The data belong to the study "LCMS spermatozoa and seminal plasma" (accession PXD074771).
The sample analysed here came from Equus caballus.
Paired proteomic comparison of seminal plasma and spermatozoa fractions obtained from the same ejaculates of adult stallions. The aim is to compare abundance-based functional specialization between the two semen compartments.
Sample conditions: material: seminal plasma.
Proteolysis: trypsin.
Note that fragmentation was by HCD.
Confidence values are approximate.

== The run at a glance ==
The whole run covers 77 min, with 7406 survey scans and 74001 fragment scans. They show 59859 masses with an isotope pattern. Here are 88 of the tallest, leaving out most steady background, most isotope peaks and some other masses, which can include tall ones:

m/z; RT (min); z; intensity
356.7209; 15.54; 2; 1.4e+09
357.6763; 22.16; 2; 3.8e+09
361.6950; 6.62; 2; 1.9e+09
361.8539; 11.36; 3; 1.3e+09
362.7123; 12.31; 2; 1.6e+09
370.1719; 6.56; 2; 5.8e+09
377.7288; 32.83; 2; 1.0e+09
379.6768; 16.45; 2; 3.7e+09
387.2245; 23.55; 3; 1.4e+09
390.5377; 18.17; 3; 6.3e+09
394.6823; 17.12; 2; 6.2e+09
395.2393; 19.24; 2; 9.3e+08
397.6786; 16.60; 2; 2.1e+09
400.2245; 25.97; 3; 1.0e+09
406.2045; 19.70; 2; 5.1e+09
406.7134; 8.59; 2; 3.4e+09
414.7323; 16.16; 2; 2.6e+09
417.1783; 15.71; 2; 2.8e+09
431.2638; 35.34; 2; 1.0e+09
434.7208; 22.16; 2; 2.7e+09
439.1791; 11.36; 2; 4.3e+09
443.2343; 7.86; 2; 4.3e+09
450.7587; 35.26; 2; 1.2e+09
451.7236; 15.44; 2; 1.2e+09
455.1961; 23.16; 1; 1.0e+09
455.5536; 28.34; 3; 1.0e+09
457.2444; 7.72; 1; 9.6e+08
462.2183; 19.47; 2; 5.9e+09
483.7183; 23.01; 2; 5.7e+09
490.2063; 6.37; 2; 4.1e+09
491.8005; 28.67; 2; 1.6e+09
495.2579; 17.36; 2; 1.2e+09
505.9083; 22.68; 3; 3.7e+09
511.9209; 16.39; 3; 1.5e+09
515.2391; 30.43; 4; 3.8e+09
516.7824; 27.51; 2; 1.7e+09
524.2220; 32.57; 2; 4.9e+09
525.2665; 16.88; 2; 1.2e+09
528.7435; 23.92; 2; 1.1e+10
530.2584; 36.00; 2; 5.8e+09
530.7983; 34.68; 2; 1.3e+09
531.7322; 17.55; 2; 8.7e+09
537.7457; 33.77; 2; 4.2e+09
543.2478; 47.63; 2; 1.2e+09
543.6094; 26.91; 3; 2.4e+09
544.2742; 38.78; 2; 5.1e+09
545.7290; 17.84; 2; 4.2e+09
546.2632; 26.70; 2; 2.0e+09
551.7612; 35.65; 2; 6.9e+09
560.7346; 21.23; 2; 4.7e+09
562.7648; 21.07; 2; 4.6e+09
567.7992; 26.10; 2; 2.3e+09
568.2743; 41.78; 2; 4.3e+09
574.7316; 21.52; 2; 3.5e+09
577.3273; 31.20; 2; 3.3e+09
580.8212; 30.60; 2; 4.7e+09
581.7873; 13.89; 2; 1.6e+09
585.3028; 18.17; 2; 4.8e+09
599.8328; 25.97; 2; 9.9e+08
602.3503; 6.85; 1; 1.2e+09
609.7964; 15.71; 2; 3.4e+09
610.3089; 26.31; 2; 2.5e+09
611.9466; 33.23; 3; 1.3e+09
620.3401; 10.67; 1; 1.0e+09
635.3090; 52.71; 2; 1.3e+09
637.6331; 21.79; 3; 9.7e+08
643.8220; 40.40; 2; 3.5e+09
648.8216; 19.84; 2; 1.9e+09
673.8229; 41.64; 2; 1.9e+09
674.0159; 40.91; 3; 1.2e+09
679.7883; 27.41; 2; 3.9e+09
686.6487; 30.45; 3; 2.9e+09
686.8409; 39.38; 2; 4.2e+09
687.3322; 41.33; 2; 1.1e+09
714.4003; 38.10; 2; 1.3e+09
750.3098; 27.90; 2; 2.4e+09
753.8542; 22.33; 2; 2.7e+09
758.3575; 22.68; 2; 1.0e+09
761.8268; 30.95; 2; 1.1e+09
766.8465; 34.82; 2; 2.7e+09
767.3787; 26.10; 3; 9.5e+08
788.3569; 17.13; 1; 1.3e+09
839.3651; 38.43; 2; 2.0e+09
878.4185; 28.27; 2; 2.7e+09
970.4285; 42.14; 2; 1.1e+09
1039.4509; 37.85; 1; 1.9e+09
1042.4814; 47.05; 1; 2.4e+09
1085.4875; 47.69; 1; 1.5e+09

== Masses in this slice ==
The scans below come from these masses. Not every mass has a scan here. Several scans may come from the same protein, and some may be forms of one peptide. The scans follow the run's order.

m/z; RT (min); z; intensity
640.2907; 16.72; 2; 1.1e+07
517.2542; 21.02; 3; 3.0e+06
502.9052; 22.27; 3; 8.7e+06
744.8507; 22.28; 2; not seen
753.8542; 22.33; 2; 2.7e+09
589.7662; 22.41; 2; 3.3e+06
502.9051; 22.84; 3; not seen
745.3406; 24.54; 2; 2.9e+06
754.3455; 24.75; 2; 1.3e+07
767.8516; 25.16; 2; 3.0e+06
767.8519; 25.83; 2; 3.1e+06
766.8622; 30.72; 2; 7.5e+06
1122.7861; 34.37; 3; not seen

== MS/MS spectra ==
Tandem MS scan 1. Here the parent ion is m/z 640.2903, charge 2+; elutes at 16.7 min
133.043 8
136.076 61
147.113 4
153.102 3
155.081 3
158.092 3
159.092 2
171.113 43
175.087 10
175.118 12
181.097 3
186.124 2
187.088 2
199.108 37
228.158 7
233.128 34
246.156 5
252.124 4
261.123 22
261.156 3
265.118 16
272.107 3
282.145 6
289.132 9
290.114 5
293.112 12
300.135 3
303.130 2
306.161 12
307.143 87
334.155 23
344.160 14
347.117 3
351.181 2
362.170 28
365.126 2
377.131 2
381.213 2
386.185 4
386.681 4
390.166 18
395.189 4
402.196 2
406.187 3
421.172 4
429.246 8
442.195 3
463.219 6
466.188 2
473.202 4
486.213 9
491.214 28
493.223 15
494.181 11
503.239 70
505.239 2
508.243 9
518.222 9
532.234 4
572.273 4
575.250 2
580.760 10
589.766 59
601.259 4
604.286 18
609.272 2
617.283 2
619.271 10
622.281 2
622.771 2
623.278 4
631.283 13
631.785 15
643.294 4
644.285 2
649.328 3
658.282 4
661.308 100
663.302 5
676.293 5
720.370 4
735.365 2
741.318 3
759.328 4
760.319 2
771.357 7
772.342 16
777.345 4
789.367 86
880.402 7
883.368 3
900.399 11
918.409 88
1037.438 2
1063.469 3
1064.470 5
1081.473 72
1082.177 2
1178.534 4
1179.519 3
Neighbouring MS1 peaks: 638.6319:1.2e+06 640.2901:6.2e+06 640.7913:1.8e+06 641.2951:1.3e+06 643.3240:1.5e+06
Leading candidate: TPYEQGTPC[+57.0215]AR
Posterior probability: 0.99
Also possible: -
From: Cysteine-rich secretory protein 3 (CRISP3, O19010)
Fragment matches: 175.118 = y1+, 246.156 = y2+, 406.187 = y3+, 503.239 = y4+, 604.286 = y5+, 661.308 = y6+, 789.367 = y7+, 395.189 = y7++, 918.409 = y8+, 1081.473 = y9+, 1178.534 = y10+, 589.766 = y10++, 199.108 = b2+, 362.170 = b3+, 491.214 = b4+, 619.271 = b5+, 676.293 = b6+, 777.345 = b7+, 158.092 = y1-NH3+, 486.213 = y4-NH3+, 643.294 = y6-H2O+, 644.285 = y6-NH3+, 771.357 = y7-H2O+, 772.342 = y7-NH3+, 386.185 = y7-H2O++, 900.399 = y8-H2O+, 1063.469 = y9-H2O+, 532.234 = y9-H2O++, 580.760 = y10-H2O++, 181.097 = b2-H2O+, 344.160 = b3-H2O+, 473.202 = b4-H2O+, 601.259 = b5-H2O+, 658.282 = b6-H2O+, 759.328 = b7-H2O+, 760.319 = b7-NH3+, 171.113 = a2+, 463.219 = a4+, 631.283 = precursor-H2O++, 233.128 = PY-CO internal, 261.123 = PY internal, 265.118 = YE-CO internal, 293.112 = YE internal, 390.166 = PYE internal, 421.172 = YEQ internal, 518.222 = PYEQ internal, 133.043 = imm(C(cam)), 136.076 = imm(Y), 631.785 = precursor-H2O++ M+1

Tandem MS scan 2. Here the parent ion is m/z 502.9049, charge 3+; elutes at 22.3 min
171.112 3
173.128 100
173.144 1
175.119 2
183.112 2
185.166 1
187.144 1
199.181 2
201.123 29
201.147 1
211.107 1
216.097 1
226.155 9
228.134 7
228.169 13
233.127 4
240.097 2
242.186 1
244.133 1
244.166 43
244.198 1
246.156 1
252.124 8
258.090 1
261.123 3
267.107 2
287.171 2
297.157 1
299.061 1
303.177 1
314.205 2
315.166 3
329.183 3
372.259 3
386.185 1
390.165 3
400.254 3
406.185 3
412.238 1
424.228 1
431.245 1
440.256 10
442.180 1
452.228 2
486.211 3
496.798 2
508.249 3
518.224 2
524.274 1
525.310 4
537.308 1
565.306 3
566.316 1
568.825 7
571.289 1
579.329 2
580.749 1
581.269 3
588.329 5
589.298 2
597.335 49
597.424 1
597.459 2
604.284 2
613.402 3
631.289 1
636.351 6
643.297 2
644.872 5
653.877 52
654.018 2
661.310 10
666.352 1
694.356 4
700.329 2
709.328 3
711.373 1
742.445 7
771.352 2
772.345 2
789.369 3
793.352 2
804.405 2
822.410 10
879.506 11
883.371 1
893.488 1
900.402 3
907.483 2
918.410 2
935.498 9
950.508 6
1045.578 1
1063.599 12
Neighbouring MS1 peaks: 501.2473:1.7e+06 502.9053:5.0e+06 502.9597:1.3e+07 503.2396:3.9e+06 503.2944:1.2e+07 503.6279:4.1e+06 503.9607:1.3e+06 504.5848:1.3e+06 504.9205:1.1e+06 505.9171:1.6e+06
Compared with scan 1, the neutral mass is about 227.13 Da heavier. Recurring here: scan 1's y1+, y2+, y3+, y5+, y6+, y7+ and y8+. Moved by the same mass: scan 1's b3+ to 589.298 (b5+ here).
Leading candidate: INTPYEQGTPC[+57.0215]AR
Posterior probability: 0.90
Also possible: -
From: Cysteine-rich secretory protein 3 (CRISP3, O19010)
Fragment matches: 175.119 = y1+, 246.156 = y2+, 406.185 = y3+, 252.124 = y4++, 604.284 = y5+, 661.310 = y6+, 789.369 = y7+, 918.410 = y8+, 228.134 = b2+, 329.183 = b3+, 589.298 = b5+, 486.211 = y4-NH3+, 643.297 = y6-H2O+, 771.352 = y7-H2O+, 772.345 = y7-NH3+, 386.185 = y7-H2O++, 900.402 = y8-H2O+, 631.289 = y11-H2O++, 211.107 = b2-NH3+, 571.289 = b5-H2O+, 700.329 = b6-H2O+
Likely co-fragmented peptide: SLLGSGIHEQLKPK, 3+, precursor 502.96. Ions: 201.123 = b2+, 244.166 = y2+, 314.205 = b3+, 372.259 = y3+, 613.402 = y5+, 742.445 = y6+, 879.506 = y7+

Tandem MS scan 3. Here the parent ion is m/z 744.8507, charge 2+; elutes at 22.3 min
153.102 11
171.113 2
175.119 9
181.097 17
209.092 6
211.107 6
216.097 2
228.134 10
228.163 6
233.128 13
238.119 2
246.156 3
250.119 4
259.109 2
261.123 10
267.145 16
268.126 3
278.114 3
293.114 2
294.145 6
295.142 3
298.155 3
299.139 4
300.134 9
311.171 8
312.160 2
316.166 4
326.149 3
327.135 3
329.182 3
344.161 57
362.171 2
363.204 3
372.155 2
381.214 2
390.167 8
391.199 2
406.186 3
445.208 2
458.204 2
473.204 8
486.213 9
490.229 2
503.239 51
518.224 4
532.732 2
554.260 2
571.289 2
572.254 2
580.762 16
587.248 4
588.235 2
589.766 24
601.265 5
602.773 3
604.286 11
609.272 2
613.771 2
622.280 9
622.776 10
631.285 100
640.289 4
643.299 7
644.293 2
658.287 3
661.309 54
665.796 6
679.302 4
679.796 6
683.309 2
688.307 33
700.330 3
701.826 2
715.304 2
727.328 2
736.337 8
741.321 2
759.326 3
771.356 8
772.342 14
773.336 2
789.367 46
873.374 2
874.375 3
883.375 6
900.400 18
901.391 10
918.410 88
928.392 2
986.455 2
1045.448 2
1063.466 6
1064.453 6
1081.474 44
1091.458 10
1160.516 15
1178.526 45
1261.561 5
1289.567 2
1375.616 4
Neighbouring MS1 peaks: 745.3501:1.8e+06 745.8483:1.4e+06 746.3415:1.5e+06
Against scan 2, the neutral mass is about 18.01 Da lighter. Recurring here: that scan's b2+, y1+, y2+, y3+, y5+, y6+, y7+ and y8+. Moved by the same mass: that scan's b3+ to 311.171, b5+ to 571.289.
Leading candidate: INT[-18.0106]PYEQGTPC[+57.0215]AR
Posterior probability: 0.90
Also possible: -
From: Cysteine-rich secretory protein 3 (CRISP3, O19010)
Fragment matches: 175.119 = y1+, 246.156 = y2+, 406.186 = y3+, 503.239 = y4+, 604.286 = y5+, 661.309 = y6+, 789.367 = y7+, 918.410 = y8+, 1081.474 = y9+, 1178.526 = y10+, 589.766 = y10++, 1261.561 = y11+, 631.285 = y11++, 1375.616 = y12+, 688.307 = y12++, 228.134 = b2+, 311.171 = b3+, 571.289 = b5+, 700.330 = b6+, 986.455 = b9+, 486.213 = y4-NH3+, 643.299 = y6-H2O+, 771.356 = y7-H2O+, 772.342 = y7-NH3+, 900.400 = y8-H2O+, 901.391 = y8-NH3+, 1063.466 = y9-H2O+, 1064.453 = y9-NH3+, 532.732 = y9-NH3++, 1160.516 = y10-H2O+, 580.762 = y10-H2O++, 622.280 = y11-H2O++, 622.776 = y11-NH3++, 679.302 = y12-H2O++, 679.796 = y12-NH3++, 211.107 = b2-NH3+, 294.145 = b3-NH3+, 391.199 = b4-NH3+, 554.260 = b5-NH3+, 683.309 = b6-NH3+, 736.337 = precursor-NH3++, 153.102 = T[-18.0106]P-CO internal, 181.097 = T[-18.0106]P internal, 233.128 = PY-CO internal, 261.123 = PY internal, 293.114 = YE internal, 295.142 = NT[-18.0106]P internal, 326.149 = T[-18.0106]PY-H2O internal, 344.161 = T[-18.0106]PY internal, 372.155 = PYE-H2O internal, 390.167 = PYE internal, 458.204 = NT[-18.0106]PY internal, 473.204 = T[-18.0106]PYE internal, 518.224 = PYEQ internal

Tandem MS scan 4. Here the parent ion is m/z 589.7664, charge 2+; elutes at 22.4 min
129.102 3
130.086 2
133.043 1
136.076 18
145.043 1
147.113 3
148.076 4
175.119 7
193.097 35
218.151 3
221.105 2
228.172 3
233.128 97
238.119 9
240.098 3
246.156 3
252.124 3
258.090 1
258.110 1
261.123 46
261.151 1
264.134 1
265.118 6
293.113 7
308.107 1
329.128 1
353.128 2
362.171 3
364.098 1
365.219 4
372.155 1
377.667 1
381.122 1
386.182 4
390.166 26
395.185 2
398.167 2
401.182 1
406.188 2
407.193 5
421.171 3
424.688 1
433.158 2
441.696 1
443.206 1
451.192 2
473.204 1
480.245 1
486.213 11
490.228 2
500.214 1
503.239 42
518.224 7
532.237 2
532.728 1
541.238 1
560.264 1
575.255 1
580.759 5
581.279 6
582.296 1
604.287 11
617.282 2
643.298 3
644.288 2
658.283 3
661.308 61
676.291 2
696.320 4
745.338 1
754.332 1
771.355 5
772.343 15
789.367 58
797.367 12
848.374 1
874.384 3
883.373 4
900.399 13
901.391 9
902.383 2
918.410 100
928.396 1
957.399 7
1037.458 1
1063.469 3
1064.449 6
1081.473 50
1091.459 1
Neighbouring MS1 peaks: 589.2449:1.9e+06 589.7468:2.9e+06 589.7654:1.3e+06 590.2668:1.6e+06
Relative to scan 1, this peptide measures about 101.05 Da lighter. Shared peaks include scan 1's y3+, y4+, y5+, y6+, y7+, y7++, y8+ and y9+. Moved by the same mass: that scan's b3+ to 261.123 (b2+ here), b4+ to 390.166 (b3+ here), b5+ to 518.224 (b4+ here), b7+ to 676.291 (b6+ here).
Leading candidate: PYEQGTPC[+57.0215]AR
Posterior probability: 0.99
Also possible: -
From: Cysteine-rich secretory protein 3 (CRISP3, O19010)
Fragment matches: 175.119 = y1+, 246.156 = y2+, 406.188 = y3+, 503.239 = y4+, 604.287 = y5+, 661.308 = y6+, 789.367 = y7+, 395.185 = y7++, 918.410 = y8+, 1081.473 = y9+, 541.238 = y9++, 261.123 = b2+, 390.166 = b3+, 518.224 = b4+, 676.291 = b6+, 486.213 = y4-NH3+, 643.298 = y6-H2O+, 644.288 = y6-NH3+, 771.355 = y7-H2O+, 772.343 = y7-NH3+, 386.182 = y7-H2O++, 900.399 = y8-H2O+, 901.391 = y8-NH3+, 451.192 = y8-NH3++, 1063.469 = y9-H2O+, 1064.449 = y9-NH3+, 532.237 = y9-H2O++, 532.728 = y9-NH3++, 372.155 = b3-H2O+, 500.214 = b4-H2O+, 658.283 = b6-H2O+, 233.128 = a2+, 362.171 = a3+, 490.228 = a4+, 580.759 = precursor-H2O++, 240.098 = EQ-H2O internal, 258.090 = PC[+57.0215] internal, 258.110 = EQ internal, 265.118 = YE-CO internal, 293.113 = YE internal, 329.128 = PC[+57.0215]A internal, 421.171 = YEQ internal, 133.043 = imm(C(cam)), 136.076 = imm(Y)

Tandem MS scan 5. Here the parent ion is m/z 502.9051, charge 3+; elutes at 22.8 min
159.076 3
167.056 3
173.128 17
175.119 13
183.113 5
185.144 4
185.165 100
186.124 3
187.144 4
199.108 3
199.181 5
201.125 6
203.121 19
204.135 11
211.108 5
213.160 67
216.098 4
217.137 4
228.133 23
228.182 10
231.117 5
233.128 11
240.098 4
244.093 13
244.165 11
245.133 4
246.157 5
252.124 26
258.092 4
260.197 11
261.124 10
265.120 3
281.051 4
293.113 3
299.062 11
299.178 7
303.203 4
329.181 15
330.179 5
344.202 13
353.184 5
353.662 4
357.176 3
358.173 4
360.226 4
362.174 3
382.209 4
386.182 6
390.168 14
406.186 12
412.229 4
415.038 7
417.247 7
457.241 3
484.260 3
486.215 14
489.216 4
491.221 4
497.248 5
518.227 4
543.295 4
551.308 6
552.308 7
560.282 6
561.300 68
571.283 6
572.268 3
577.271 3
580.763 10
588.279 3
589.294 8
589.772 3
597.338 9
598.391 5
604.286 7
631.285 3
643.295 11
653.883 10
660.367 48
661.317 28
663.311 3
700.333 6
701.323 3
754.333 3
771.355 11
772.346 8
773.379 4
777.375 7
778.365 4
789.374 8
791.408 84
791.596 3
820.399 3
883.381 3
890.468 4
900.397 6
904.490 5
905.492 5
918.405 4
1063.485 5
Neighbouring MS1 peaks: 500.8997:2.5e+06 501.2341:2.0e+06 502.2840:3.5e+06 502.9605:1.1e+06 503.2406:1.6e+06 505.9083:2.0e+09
The same precursor as scan 2. The peaks in common include scan 2's y1+, y2+, y3+, y4++, y5+, y6+, y7+ and y8+.
Leading candidate: INTPYEQGTPC[+57.0215]AR
Posterior probability: 0.99
Also possible: -
From: Cysteine-rich secretory protein 3 (CRISP3, O19010)
Fragment matches: 175.119 = y1+, 246.157 = y2+, 406.186 = y3+, 252.124 = y4++, 604.286 = y5+, 661.317 = y6+, 789.374 = y7+, 918.405 = y8+, 589.772 = y10++, 228.133 = b2+, 329.181 = b3+, 589.294 = b5+, 486.215 = y4-NH3+, 643.295 = y6-H2O+, 771.355 = y7-H2O+, 772.346 = y7-NH3+, 386.182 = y7-H2O++, 900.397 = y8-H2O+, 580.763 = y10-H2O++, 631.285 = y11-H2O++, 211.108 = b2-NH3+, 571.283 = b5-H2O+, 572.268 = b5-NH3+, 700.333 = b6-H2O+, 701.323 = b6-NH3+, 390.168 = PYE internal, 518.227 = PYEQ internal
Likely co-fragmented peptide: VIMVGSGGVGK, 2+, precursor 502.28. Ions: 204.135 = y2+, 213.160 = b2+, 303.203 = y3+, 344.202 = b3+, 360.226 = y4+, 417.247 = y5+, 561.300 = y7+, 660.367 = y8+, 791.408 = y9+, 904.490 = y10+

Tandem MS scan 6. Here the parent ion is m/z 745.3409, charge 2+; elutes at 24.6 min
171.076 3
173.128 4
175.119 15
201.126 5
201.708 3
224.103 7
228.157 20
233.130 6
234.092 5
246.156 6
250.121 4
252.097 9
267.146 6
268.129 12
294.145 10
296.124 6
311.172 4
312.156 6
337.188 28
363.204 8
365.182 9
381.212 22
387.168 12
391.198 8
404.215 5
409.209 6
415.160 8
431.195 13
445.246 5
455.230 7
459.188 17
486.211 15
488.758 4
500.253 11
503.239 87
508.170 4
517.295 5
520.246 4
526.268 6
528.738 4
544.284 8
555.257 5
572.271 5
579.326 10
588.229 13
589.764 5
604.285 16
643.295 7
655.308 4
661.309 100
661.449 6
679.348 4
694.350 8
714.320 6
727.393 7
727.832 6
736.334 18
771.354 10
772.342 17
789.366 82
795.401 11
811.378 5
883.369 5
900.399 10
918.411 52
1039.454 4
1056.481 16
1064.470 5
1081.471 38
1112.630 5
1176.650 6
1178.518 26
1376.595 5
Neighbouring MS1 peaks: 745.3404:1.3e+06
Compared with scan 2, this peptide measures about 17.03 Da lighter. Recurring here: that scan's y1+, y2+, y5+, y6+, y7+ and y8+. Moved by the same mass: scan 2's b3+ to 312.156, b5+ to 572.271.
Leading candidate: IN[-17.0265]TPYEQGTPC[+57.0215]AR
Posterior probability: 0.70
Also possible: -
From: Cysteine-rich secretory protein 3 (CRISP3, O19010), if the peptide is right
Fragment matches: 175.119 = y1+, 246.156 = y2+, 503.239 = y4+, 604.285 = y5+, 661.309 = y6+, 789.366 = y7+, 918.411 = y8+, 1081.471 = y9+, 1178.518 = y10+, 589.764 = y10++, 1376.595 = y12+, 312.156 = b3+, 409.209 = b4+, 572.271 = b5+, 486.211 = y4-NH3+, 643.295 = y6-H2O+, 771.354 = y7-H2O+, 772.342 = y7-NH3+, 900.399 = y8-H2O+, 294.145 = b3-H2O+, 391.198 = b4-H2O+, 381.212 = a4+, 736.334 = precursor-H2O++, 296.124 = N[-17.0265]TP internal, 459.188 = N[-17.0265]TPY internal

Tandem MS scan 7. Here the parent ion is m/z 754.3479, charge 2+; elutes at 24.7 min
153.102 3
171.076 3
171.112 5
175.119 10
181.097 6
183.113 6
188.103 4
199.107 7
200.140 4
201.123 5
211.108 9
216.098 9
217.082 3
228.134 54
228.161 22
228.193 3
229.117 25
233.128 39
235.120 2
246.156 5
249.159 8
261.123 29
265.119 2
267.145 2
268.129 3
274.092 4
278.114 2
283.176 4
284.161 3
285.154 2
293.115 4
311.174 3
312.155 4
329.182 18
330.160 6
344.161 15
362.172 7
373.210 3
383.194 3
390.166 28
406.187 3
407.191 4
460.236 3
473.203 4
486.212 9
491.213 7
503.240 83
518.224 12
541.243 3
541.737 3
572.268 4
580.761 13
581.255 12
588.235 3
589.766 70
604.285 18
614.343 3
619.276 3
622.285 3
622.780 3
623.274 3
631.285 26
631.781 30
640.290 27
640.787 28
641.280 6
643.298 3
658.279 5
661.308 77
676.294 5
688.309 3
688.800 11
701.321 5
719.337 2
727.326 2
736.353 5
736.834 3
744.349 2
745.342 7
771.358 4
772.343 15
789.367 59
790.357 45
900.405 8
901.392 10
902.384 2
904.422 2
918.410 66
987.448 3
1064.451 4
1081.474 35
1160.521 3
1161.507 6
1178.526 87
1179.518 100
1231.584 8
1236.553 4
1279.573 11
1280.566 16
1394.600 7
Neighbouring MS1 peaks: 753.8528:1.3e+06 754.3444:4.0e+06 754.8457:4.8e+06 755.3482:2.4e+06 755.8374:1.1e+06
Compared with scan 5, the neutral mass is about 0.99 Da heavier. The peaks in common include that scan's y1+, y2+, y3+, y5+, y6+, y7+, y8+ and y10++. Moved by the same mass: that scan's b2+ to 229.117.
Leading candidate: IN[+0.9840]TPYEQGTPC[+57.0215]AR
Posterior probability: 0.90
Also possible: -
From: Cysteine-rich secretory protein 3 (CRISP3, O19010)
Fragment matches: 175.119 = y1+, 246.156 = y2+, 406.187 = y3+, 503.240 = y4+, 604.285 = y5+, 661.308 = y6+, 789.367 = y7+, 918.410 = y8+, 1081.474 = y9+, 541.243 = y9++, 1178.526 = y10+, 589.766 = y10++, 1279.573 = y11+, 640.290 = y11++, 1394.600 = y12+, 229.117 = b2+, 486.212 = y4-NH3+, 643.298 = y6-H2O+, 771.358 = y7-H2O+, 772.343 = y7-NH3+, 900.405 = y8-H2O+, 1064.451 = y9-NH3+, 1160.521 = y10-H2O+, 1161.507 = y10-NH3+, 580.761 = y10-H2O++, 581.255 = y10-NH3++, 631.285 = y11-H2O++, 631.781 = y11-NH3++, 688.800 = y12-H2O++, 211.108 = b2-H2O+, 312.155 = b3-H2O+, 572.268 = b5-H2O+, 987.448 = b9-H2O+, 201.123 = a2+, 745.342 = precursor-H2O++, 171.112 = TP-CO internal, 181.097 = TP-H2O internal, 199.107 = TP internal, 217.082 = N[+0.9840]T internal, 233.128 = PY-CO internal, 261.123 = PY internal, 265.119 = YE-CO internal, 293.115 = YE internal, 344.161 = TPY-H2O internal, 362.172 = TPY internal, 390.166 = PYE internal, 491.213 = TPYE internal, 518.224 = PYEQ internal, 676.294 = PYEQGT internal, 640.787 = y11++ M+1, 1280.566 = y11+ M+1

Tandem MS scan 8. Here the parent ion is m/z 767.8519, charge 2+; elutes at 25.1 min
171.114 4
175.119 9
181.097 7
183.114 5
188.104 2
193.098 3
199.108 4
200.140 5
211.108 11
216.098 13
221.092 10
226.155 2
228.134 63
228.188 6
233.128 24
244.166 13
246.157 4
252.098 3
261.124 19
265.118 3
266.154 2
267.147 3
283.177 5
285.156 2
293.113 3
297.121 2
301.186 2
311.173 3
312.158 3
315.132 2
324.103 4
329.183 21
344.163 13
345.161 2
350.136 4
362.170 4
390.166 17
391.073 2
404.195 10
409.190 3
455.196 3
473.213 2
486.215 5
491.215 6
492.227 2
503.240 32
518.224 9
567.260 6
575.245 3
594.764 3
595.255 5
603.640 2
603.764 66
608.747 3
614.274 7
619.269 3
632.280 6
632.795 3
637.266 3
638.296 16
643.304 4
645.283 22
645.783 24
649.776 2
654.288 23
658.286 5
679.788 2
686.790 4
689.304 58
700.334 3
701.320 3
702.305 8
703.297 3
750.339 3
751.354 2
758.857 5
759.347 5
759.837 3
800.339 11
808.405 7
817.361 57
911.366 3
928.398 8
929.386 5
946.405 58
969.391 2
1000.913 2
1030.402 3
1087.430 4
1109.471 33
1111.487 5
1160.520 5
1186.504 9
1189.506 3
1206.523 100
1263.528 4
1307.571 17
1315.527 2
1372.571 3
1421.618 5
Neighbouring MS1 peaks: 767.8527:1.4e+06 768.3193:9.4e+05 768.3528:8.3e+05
Compared with scan 5, this peptide measures about 28.00 Da heavier. The peaks in common include scan 5's b2+, b3+, y1+ and y2+. Shifted by that mass, divided by the ion's charge: that scan's y5+ to 632.280, y6+ to 689.304, y7+ to 817.361, y8+ to 946.405, y10++ to 603.764.
Leading candidate: INTPYEQGT[+27.9949]PC[+57.0215]AR
Posterior probability: 0.90
Also possible: -
From: Cysteine-rich secretory protein 3 (CRISP3, O19010)
Fragment matches: 175.119 = y1+, 246.157 = y2+, 503.240 = y4+, 632.280 = y5+, 689.304 = y6+, 817.361 = y7+, 409.190 = y7++, 946.405 = y8+, 1109.471 = y9+, 1206.523 = y10+, 603.764 = y10++, 1307.571 = y11+, 654.288 = y11++, 1421.618 = y12+, 228.134 = b2+, 329.183 = b3+, 486.215 = y4-NH3+, 614.274 = y5-H2O+, 800.339 = y7-NH3+, 928.398 = y8-H2O+, 929.386 = y8-NH3+, 1189.506 = y10-NH3+, 594.764 = y10-H2O++, 595.255 = y10-NH3++, 645.283 = y11-H2O++, 702.305 = y12-H2O++, 211.108 = b2-NH3+, 311.173 = b3-H2O+, 312.158 = b3-NH3+, 700.334 = b6-H2O+, 701.320 = b6-NH3+, 200.140 = a2+, 301.186 = a3+, 759.347 = precursor-NH3++, 171.114 = TP-CO internal, 181.097 = TP-H2O internal, 188.104 = NT-CO internal, 199.108 = TP internal, 216.098 = NT internal, 233.128 = PY-CO internal, 261.124 = PY internal, 265.118 = YE-CO internal, 293.113 = YE internal, 297.121 = EQG-H2O internal, 315.132 = EQG internal, 344.163 = TPY-H2O internal, 362.170 = TPY internal, 390.166 = PYE internal, 491.215 = TPYE internal, 518.224 = PYEQ internal, 575.245 = PYEQG internal, 645.783 = y11-H2O++ M+1

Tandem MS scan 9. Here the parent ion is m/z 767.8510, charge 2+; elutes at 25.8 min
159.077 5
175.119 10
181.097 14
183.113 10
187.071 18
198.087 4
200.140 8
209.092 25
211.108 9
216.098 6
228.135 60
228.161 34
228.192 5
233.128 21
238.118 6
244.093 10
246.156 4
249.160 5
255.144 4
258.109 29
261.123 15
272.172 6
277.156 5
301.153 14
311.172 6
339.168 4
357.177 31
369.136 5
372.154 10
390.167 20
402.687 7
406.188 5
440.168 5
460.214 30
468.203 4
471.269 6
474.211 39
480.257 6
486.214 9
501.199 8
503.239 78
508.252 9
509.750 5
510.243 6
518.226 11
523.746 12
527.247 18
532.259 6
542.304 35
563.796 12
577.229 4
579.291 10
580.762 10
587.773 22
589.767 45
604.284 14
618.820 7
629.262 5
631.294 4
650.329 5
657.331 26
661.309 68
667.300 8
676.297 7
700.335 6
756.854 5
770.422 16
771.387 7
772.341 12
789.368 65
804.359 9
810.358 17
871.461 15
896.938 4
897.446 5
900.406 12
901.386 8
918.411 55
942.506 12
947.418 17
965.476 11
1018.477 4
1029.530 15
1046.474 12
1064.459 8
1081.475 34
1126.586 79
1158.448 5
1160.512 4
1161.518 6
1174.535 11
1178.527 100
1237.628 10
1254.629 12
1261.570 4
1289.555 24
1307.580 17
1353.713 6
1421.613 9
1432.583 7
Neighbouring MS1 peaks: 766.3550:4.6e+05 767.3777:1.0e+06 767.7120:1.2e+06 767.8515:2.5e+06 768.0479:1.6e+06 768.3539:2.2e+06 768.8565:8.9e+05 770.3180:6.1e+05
Same precursor as scan 8. A modification may sit on another residue here, which would move the fragments between the two sites. Shared peaks include scan 8's b2+, y1+, y2+, y4+, y11+ and y12+.
Leading candidate: INT[+27.9949]PYEQGTPC[+57.0215]AR
Posterior probability: 0.90
Also possible: -
From: Cysteine-rich secretory protein 3 (CRISP3, O19010)
Fragment matches: 175.119 = y1+, 246.156 = y2+, 406.188 = y3+, 503.239 = y4+, 604.284 = y5+, 661.309 = y6+, 789.368 = y7+, 918.411 = y8+, 1081.475 = y9+, 1178.527 = y10+, 589.767 = y10++, 1307.580 = y11+, 1421.613 = y12+, 228.135 = b2+, 357.177 = b3+, 1289.555 = b11+, 486.214 = y4-NH3+, 772.341 = y7-NH3+, 900.406 = y8-H2O+, 901.386 = y8-NH3+, 1160.512 = y10-H2O+, 580.762 = y10-H2O++, 211.108 = b2-NH3+, 339.168 = b3-H2O+, 200.140 = a2+, 159.077 = GT internal, 216.098 = NT[+27.9949]-CO internal, 233.128 = PY-CO internal, 244.093 = NT[+27.9949] internal, 258.109 = EQ internal, 261.123 = PY internal, 372.154 = T[+27.9949]PY-H2O internal, 390.167 = T[+27.9949]PY internal, 518.226 = PYEQ internal, 676.297 = PYEQGT internal, 1161.518 = y10-H2O+ M+1

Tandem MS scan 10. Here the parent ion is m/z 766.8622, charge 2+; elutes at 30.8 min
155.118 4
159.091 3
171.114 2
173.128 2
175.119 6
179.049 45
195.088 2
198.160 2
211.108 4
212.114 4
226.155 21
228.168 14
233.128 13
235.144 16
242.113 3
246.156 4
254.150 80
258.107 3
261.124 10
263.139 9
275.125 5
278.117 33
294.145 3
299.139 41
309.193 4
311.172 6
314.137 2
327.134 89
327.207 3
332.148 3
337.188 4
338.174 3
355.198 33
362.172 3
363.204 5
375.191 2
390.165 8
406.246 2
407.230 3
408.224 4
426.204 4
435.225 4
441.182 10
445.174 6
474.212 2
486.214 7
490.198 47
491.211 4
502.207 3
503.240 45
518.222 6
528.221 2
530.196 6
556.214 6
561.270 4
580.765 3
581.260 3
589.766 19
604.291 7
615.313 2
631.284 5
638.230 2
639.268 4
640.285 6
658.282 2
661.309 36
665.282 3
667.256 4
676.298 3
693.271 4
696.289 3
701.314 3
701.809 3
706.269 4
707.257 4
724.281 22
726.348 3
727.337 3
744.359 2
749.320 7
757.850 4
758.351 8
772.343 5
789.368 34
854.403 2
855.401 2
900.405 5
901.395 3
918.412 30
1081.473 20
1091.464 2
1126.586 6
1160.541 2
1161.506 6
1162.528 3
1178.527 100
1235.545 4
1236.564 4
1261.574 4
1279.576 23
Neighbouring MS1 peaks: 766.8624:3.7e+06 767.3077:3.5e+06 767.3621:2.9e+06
Against scan 5, this peptide measures about 26.02 Da heavier. Shared peaks include that scan's y1+, y2+, y5+, y6+, y7+, y8+ and y10++. Shifted by that mass: scan 5's b2+ to 254.150, b3+ to 355.198, b5+ to 615.313.
Leading candidate: [+26.0157]-INTPYEQGTPC[+57.0215]AR
Posterior probability: 0.75
Also possible: -
From: Cysteine-rich secretory protein 3 (CRISP3, O19010), if the peptide is right
Fragment matches: 175.119 = y1+, 246.156 = y2+, 503.240 = y4+, 604.291 = y5+, 661.309 = y6+, 789.368 = y7+, 918.412 = y8+, 1081.473 = y9+, 1178.527 = y10+, 589.766 = y10++, 1279.576 = y11+, 640.285 = y11++, 254.150 = b2+, 355.198 = b3+, 615.313 = b5+, 744.359 = b6+, 486.214 = y4-NH3+, 772.343 = y7-NH3+, 900.405 = y8-H2O+, 1161.506 = y10-NH3+, 580.765 = y10-H2O++, 581.260 = y10-NH3++, 1261.574 = y11-H2O+, 631.284 = y11-H2O++, 337.188 = b3-H2O+, 338.174 = b3-NH3+, 435.225 = b4-NH3+, 726.348 = b6-H2O+, 727.337 = b6-NH3+, 854.403 = b7-H2O+, 226.155 = a2+, 757.850 = precursor-H2O++, 758.351 = precursor-NH3++, 233.128 = PY-CO internal, 258.107 = EQ internal, 261.124 = PY internal, 362.172 = TPY internal, 390.165 = PYE internal, 491.211 = TPYE internal, 518.222 = PYEQ internal, 676.298 = PYEQGT internal

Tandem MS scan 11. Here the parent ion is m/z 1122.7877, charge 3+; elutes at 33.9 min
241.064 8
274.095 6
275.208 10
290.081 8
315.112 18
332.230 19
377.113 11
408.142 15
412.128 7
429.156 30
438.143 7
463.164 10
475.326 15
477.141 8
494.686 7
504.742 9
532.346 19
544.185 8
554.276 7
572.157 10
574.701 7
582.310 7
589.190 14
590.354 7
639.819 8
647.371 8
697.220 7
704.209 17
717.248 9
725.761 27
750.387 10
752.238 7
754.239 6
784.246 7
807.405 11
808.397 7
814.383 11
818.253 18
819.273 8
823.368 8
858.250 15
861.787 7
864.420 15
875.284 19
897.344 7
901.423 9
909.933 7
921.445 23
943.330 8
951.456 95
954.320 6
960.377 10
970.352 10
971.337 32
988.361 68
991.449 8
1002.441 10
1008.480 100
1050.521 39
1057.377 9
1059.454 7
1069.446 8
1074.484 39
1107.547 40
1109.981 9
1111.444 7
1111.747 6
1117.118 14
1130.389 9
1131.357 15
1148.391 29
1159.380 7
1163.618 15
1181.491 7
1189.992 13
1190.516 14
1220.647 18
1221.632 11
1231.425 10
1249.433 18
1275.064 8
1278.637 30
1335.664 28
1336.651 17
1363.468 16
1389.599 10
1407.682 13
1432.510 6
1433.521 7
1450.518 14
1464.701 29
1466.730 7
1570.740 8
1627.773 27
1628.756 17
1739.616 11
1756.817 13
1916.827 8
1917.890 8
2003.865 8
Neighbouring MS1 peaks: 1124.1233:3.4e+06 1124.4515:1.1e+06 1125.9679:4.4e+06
Leading candidate: C[+57.0215]PGNC[+57.0215]DNGLC[+57.0215]TNSC[+57.0215]EYEDLVSNC[+57.0215]DSLK[+57.0215]K
Posterior probability: 0.55
Also possible: PC[+57.0215]GNC[+57.0215]DNGLC[+57.0215]TNSC[+57.0215]EYEDLVSNC[+57.0215]DSLK[+57.0215]K [0.10]
The order of two neighbouring residues is in doubt.
From: Cysteine-rich secretory protein 3 (CRISP3, O19010), if the peptide is right
Fragment matches, assuming the first: 332.230 = y2+, 532.346 = y4+, 647.371 = y5+, 807.405 = y6+, 921.445 = y7+, 1008.480 = y8+, 504.742 = y8++, 1107.547 = y9+, 554.276 = y9++, 1220.647 = y10+, 1335.664 = y11+, 1464.701 = y12+, 1627.773 = y13+, 814.383 = y13++, 1756.817 = y14+, 1916.827 = y15+, 2003.865 = y16+, 1002.441 = y16++, 1059.454 = y17++, 1109.981 = y18++, 1189.992 = y19++, 1275.064 = y21++, 1389.599 = y23++, 1069.446 = y27+++, 315.112 = b3+, 429.156 = b4+, 589.190 = b5+, 704.209 = b6+, 818.253 = b7+, 875.284 = b8+, 988.361 = b9+, 1148.391 = b10+, 1249.433 = b11+, 1363.468 = b12+, 1450.518 = b13+, 1739.616 = b15+, 991.449 = y8-NH3+, 1181.491 = y19-NH3++, 412.128 = b4-NH3+, 572.157 = b5-NH3+, 858.250 = b8-NH3+, 970.352 = b9-H2O+, 971.337 = b9-NH3+, 1130.389 = b10-H2O+, 1131.357 = b10-NH3+, 1231.425 = b11-H2O+, 1432.510 = b13-H2O+, 1117.118 = precursor-NH3+++, 290.081 = C[+57.0215]E internal, 377.113 = SC[+57.0215]E internal, 408.142 = YED internal, 463.164 = C[+57.0215]TNS internal, 477.141 = SNC[+57.0215]D internal, 544.185 = PGNC[+57.0215]D internal, 1433.521 = b13-H2O+ M+1

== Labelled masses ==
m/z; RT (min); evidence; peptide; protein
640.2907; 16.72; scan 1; TPYEQGTPC[+57.0215]AR; CRISP3
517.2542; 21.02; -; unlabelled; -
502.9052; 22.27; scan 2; INTPYEQGTPC[+57.0215]AR; CRISP3
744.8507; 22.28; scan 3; INT[-18.0106]PYEQGTPC[+57.0215]AR; CRISP3
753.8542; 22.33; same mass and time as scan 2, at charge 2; INTPYEQGTPC[+57.0215]AR; CRISP3
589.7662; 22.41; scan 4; PYEQGTPC[+57.0215]AR; CRISP3
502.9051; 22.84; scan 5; INTPYEQGTPC[+57.0215]AR; CRISP3
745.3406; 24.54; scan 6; IN[-17.0265]TPYEQGTPC[+57.0215]AR (uncertain); CRISP3, if the peptide is right
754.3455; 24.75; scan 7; IN[+0.9840]TPYEQGTPC[+57.0215]AR; CRISP3
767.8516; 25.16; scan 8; INTPYEQGT[+27.9949]PC[+57.0215]AR; CRISP3
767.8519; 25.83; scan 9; INT[+27.9949]PYEQGTPC[+57.0215]AR; CRISP3
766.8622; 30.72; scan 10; [+26.0157]-INTPYEQGTPC[+57.0215]AR (uncertain); CRISP3, if the peptide is right
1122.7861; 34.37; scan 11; C[+57.0215]PGNC[+57.0215]DNGLC[+57.0215]TNSC[+57.0215]EYEDLVSNC[+57.0215]DSLK[+57.0215]K (uncertain); CRISP3, if the peptide is right

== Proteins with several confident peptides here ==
- Scans 1, 2, 3, 4, 5, 7, 8 and 9: 3 peptides of Cysteine-rich secretory protein 3 (CRISP3, O19010). These scans cover residues 181-193 of its 245 residues. Scans 6, 10 and 11 may belong here too.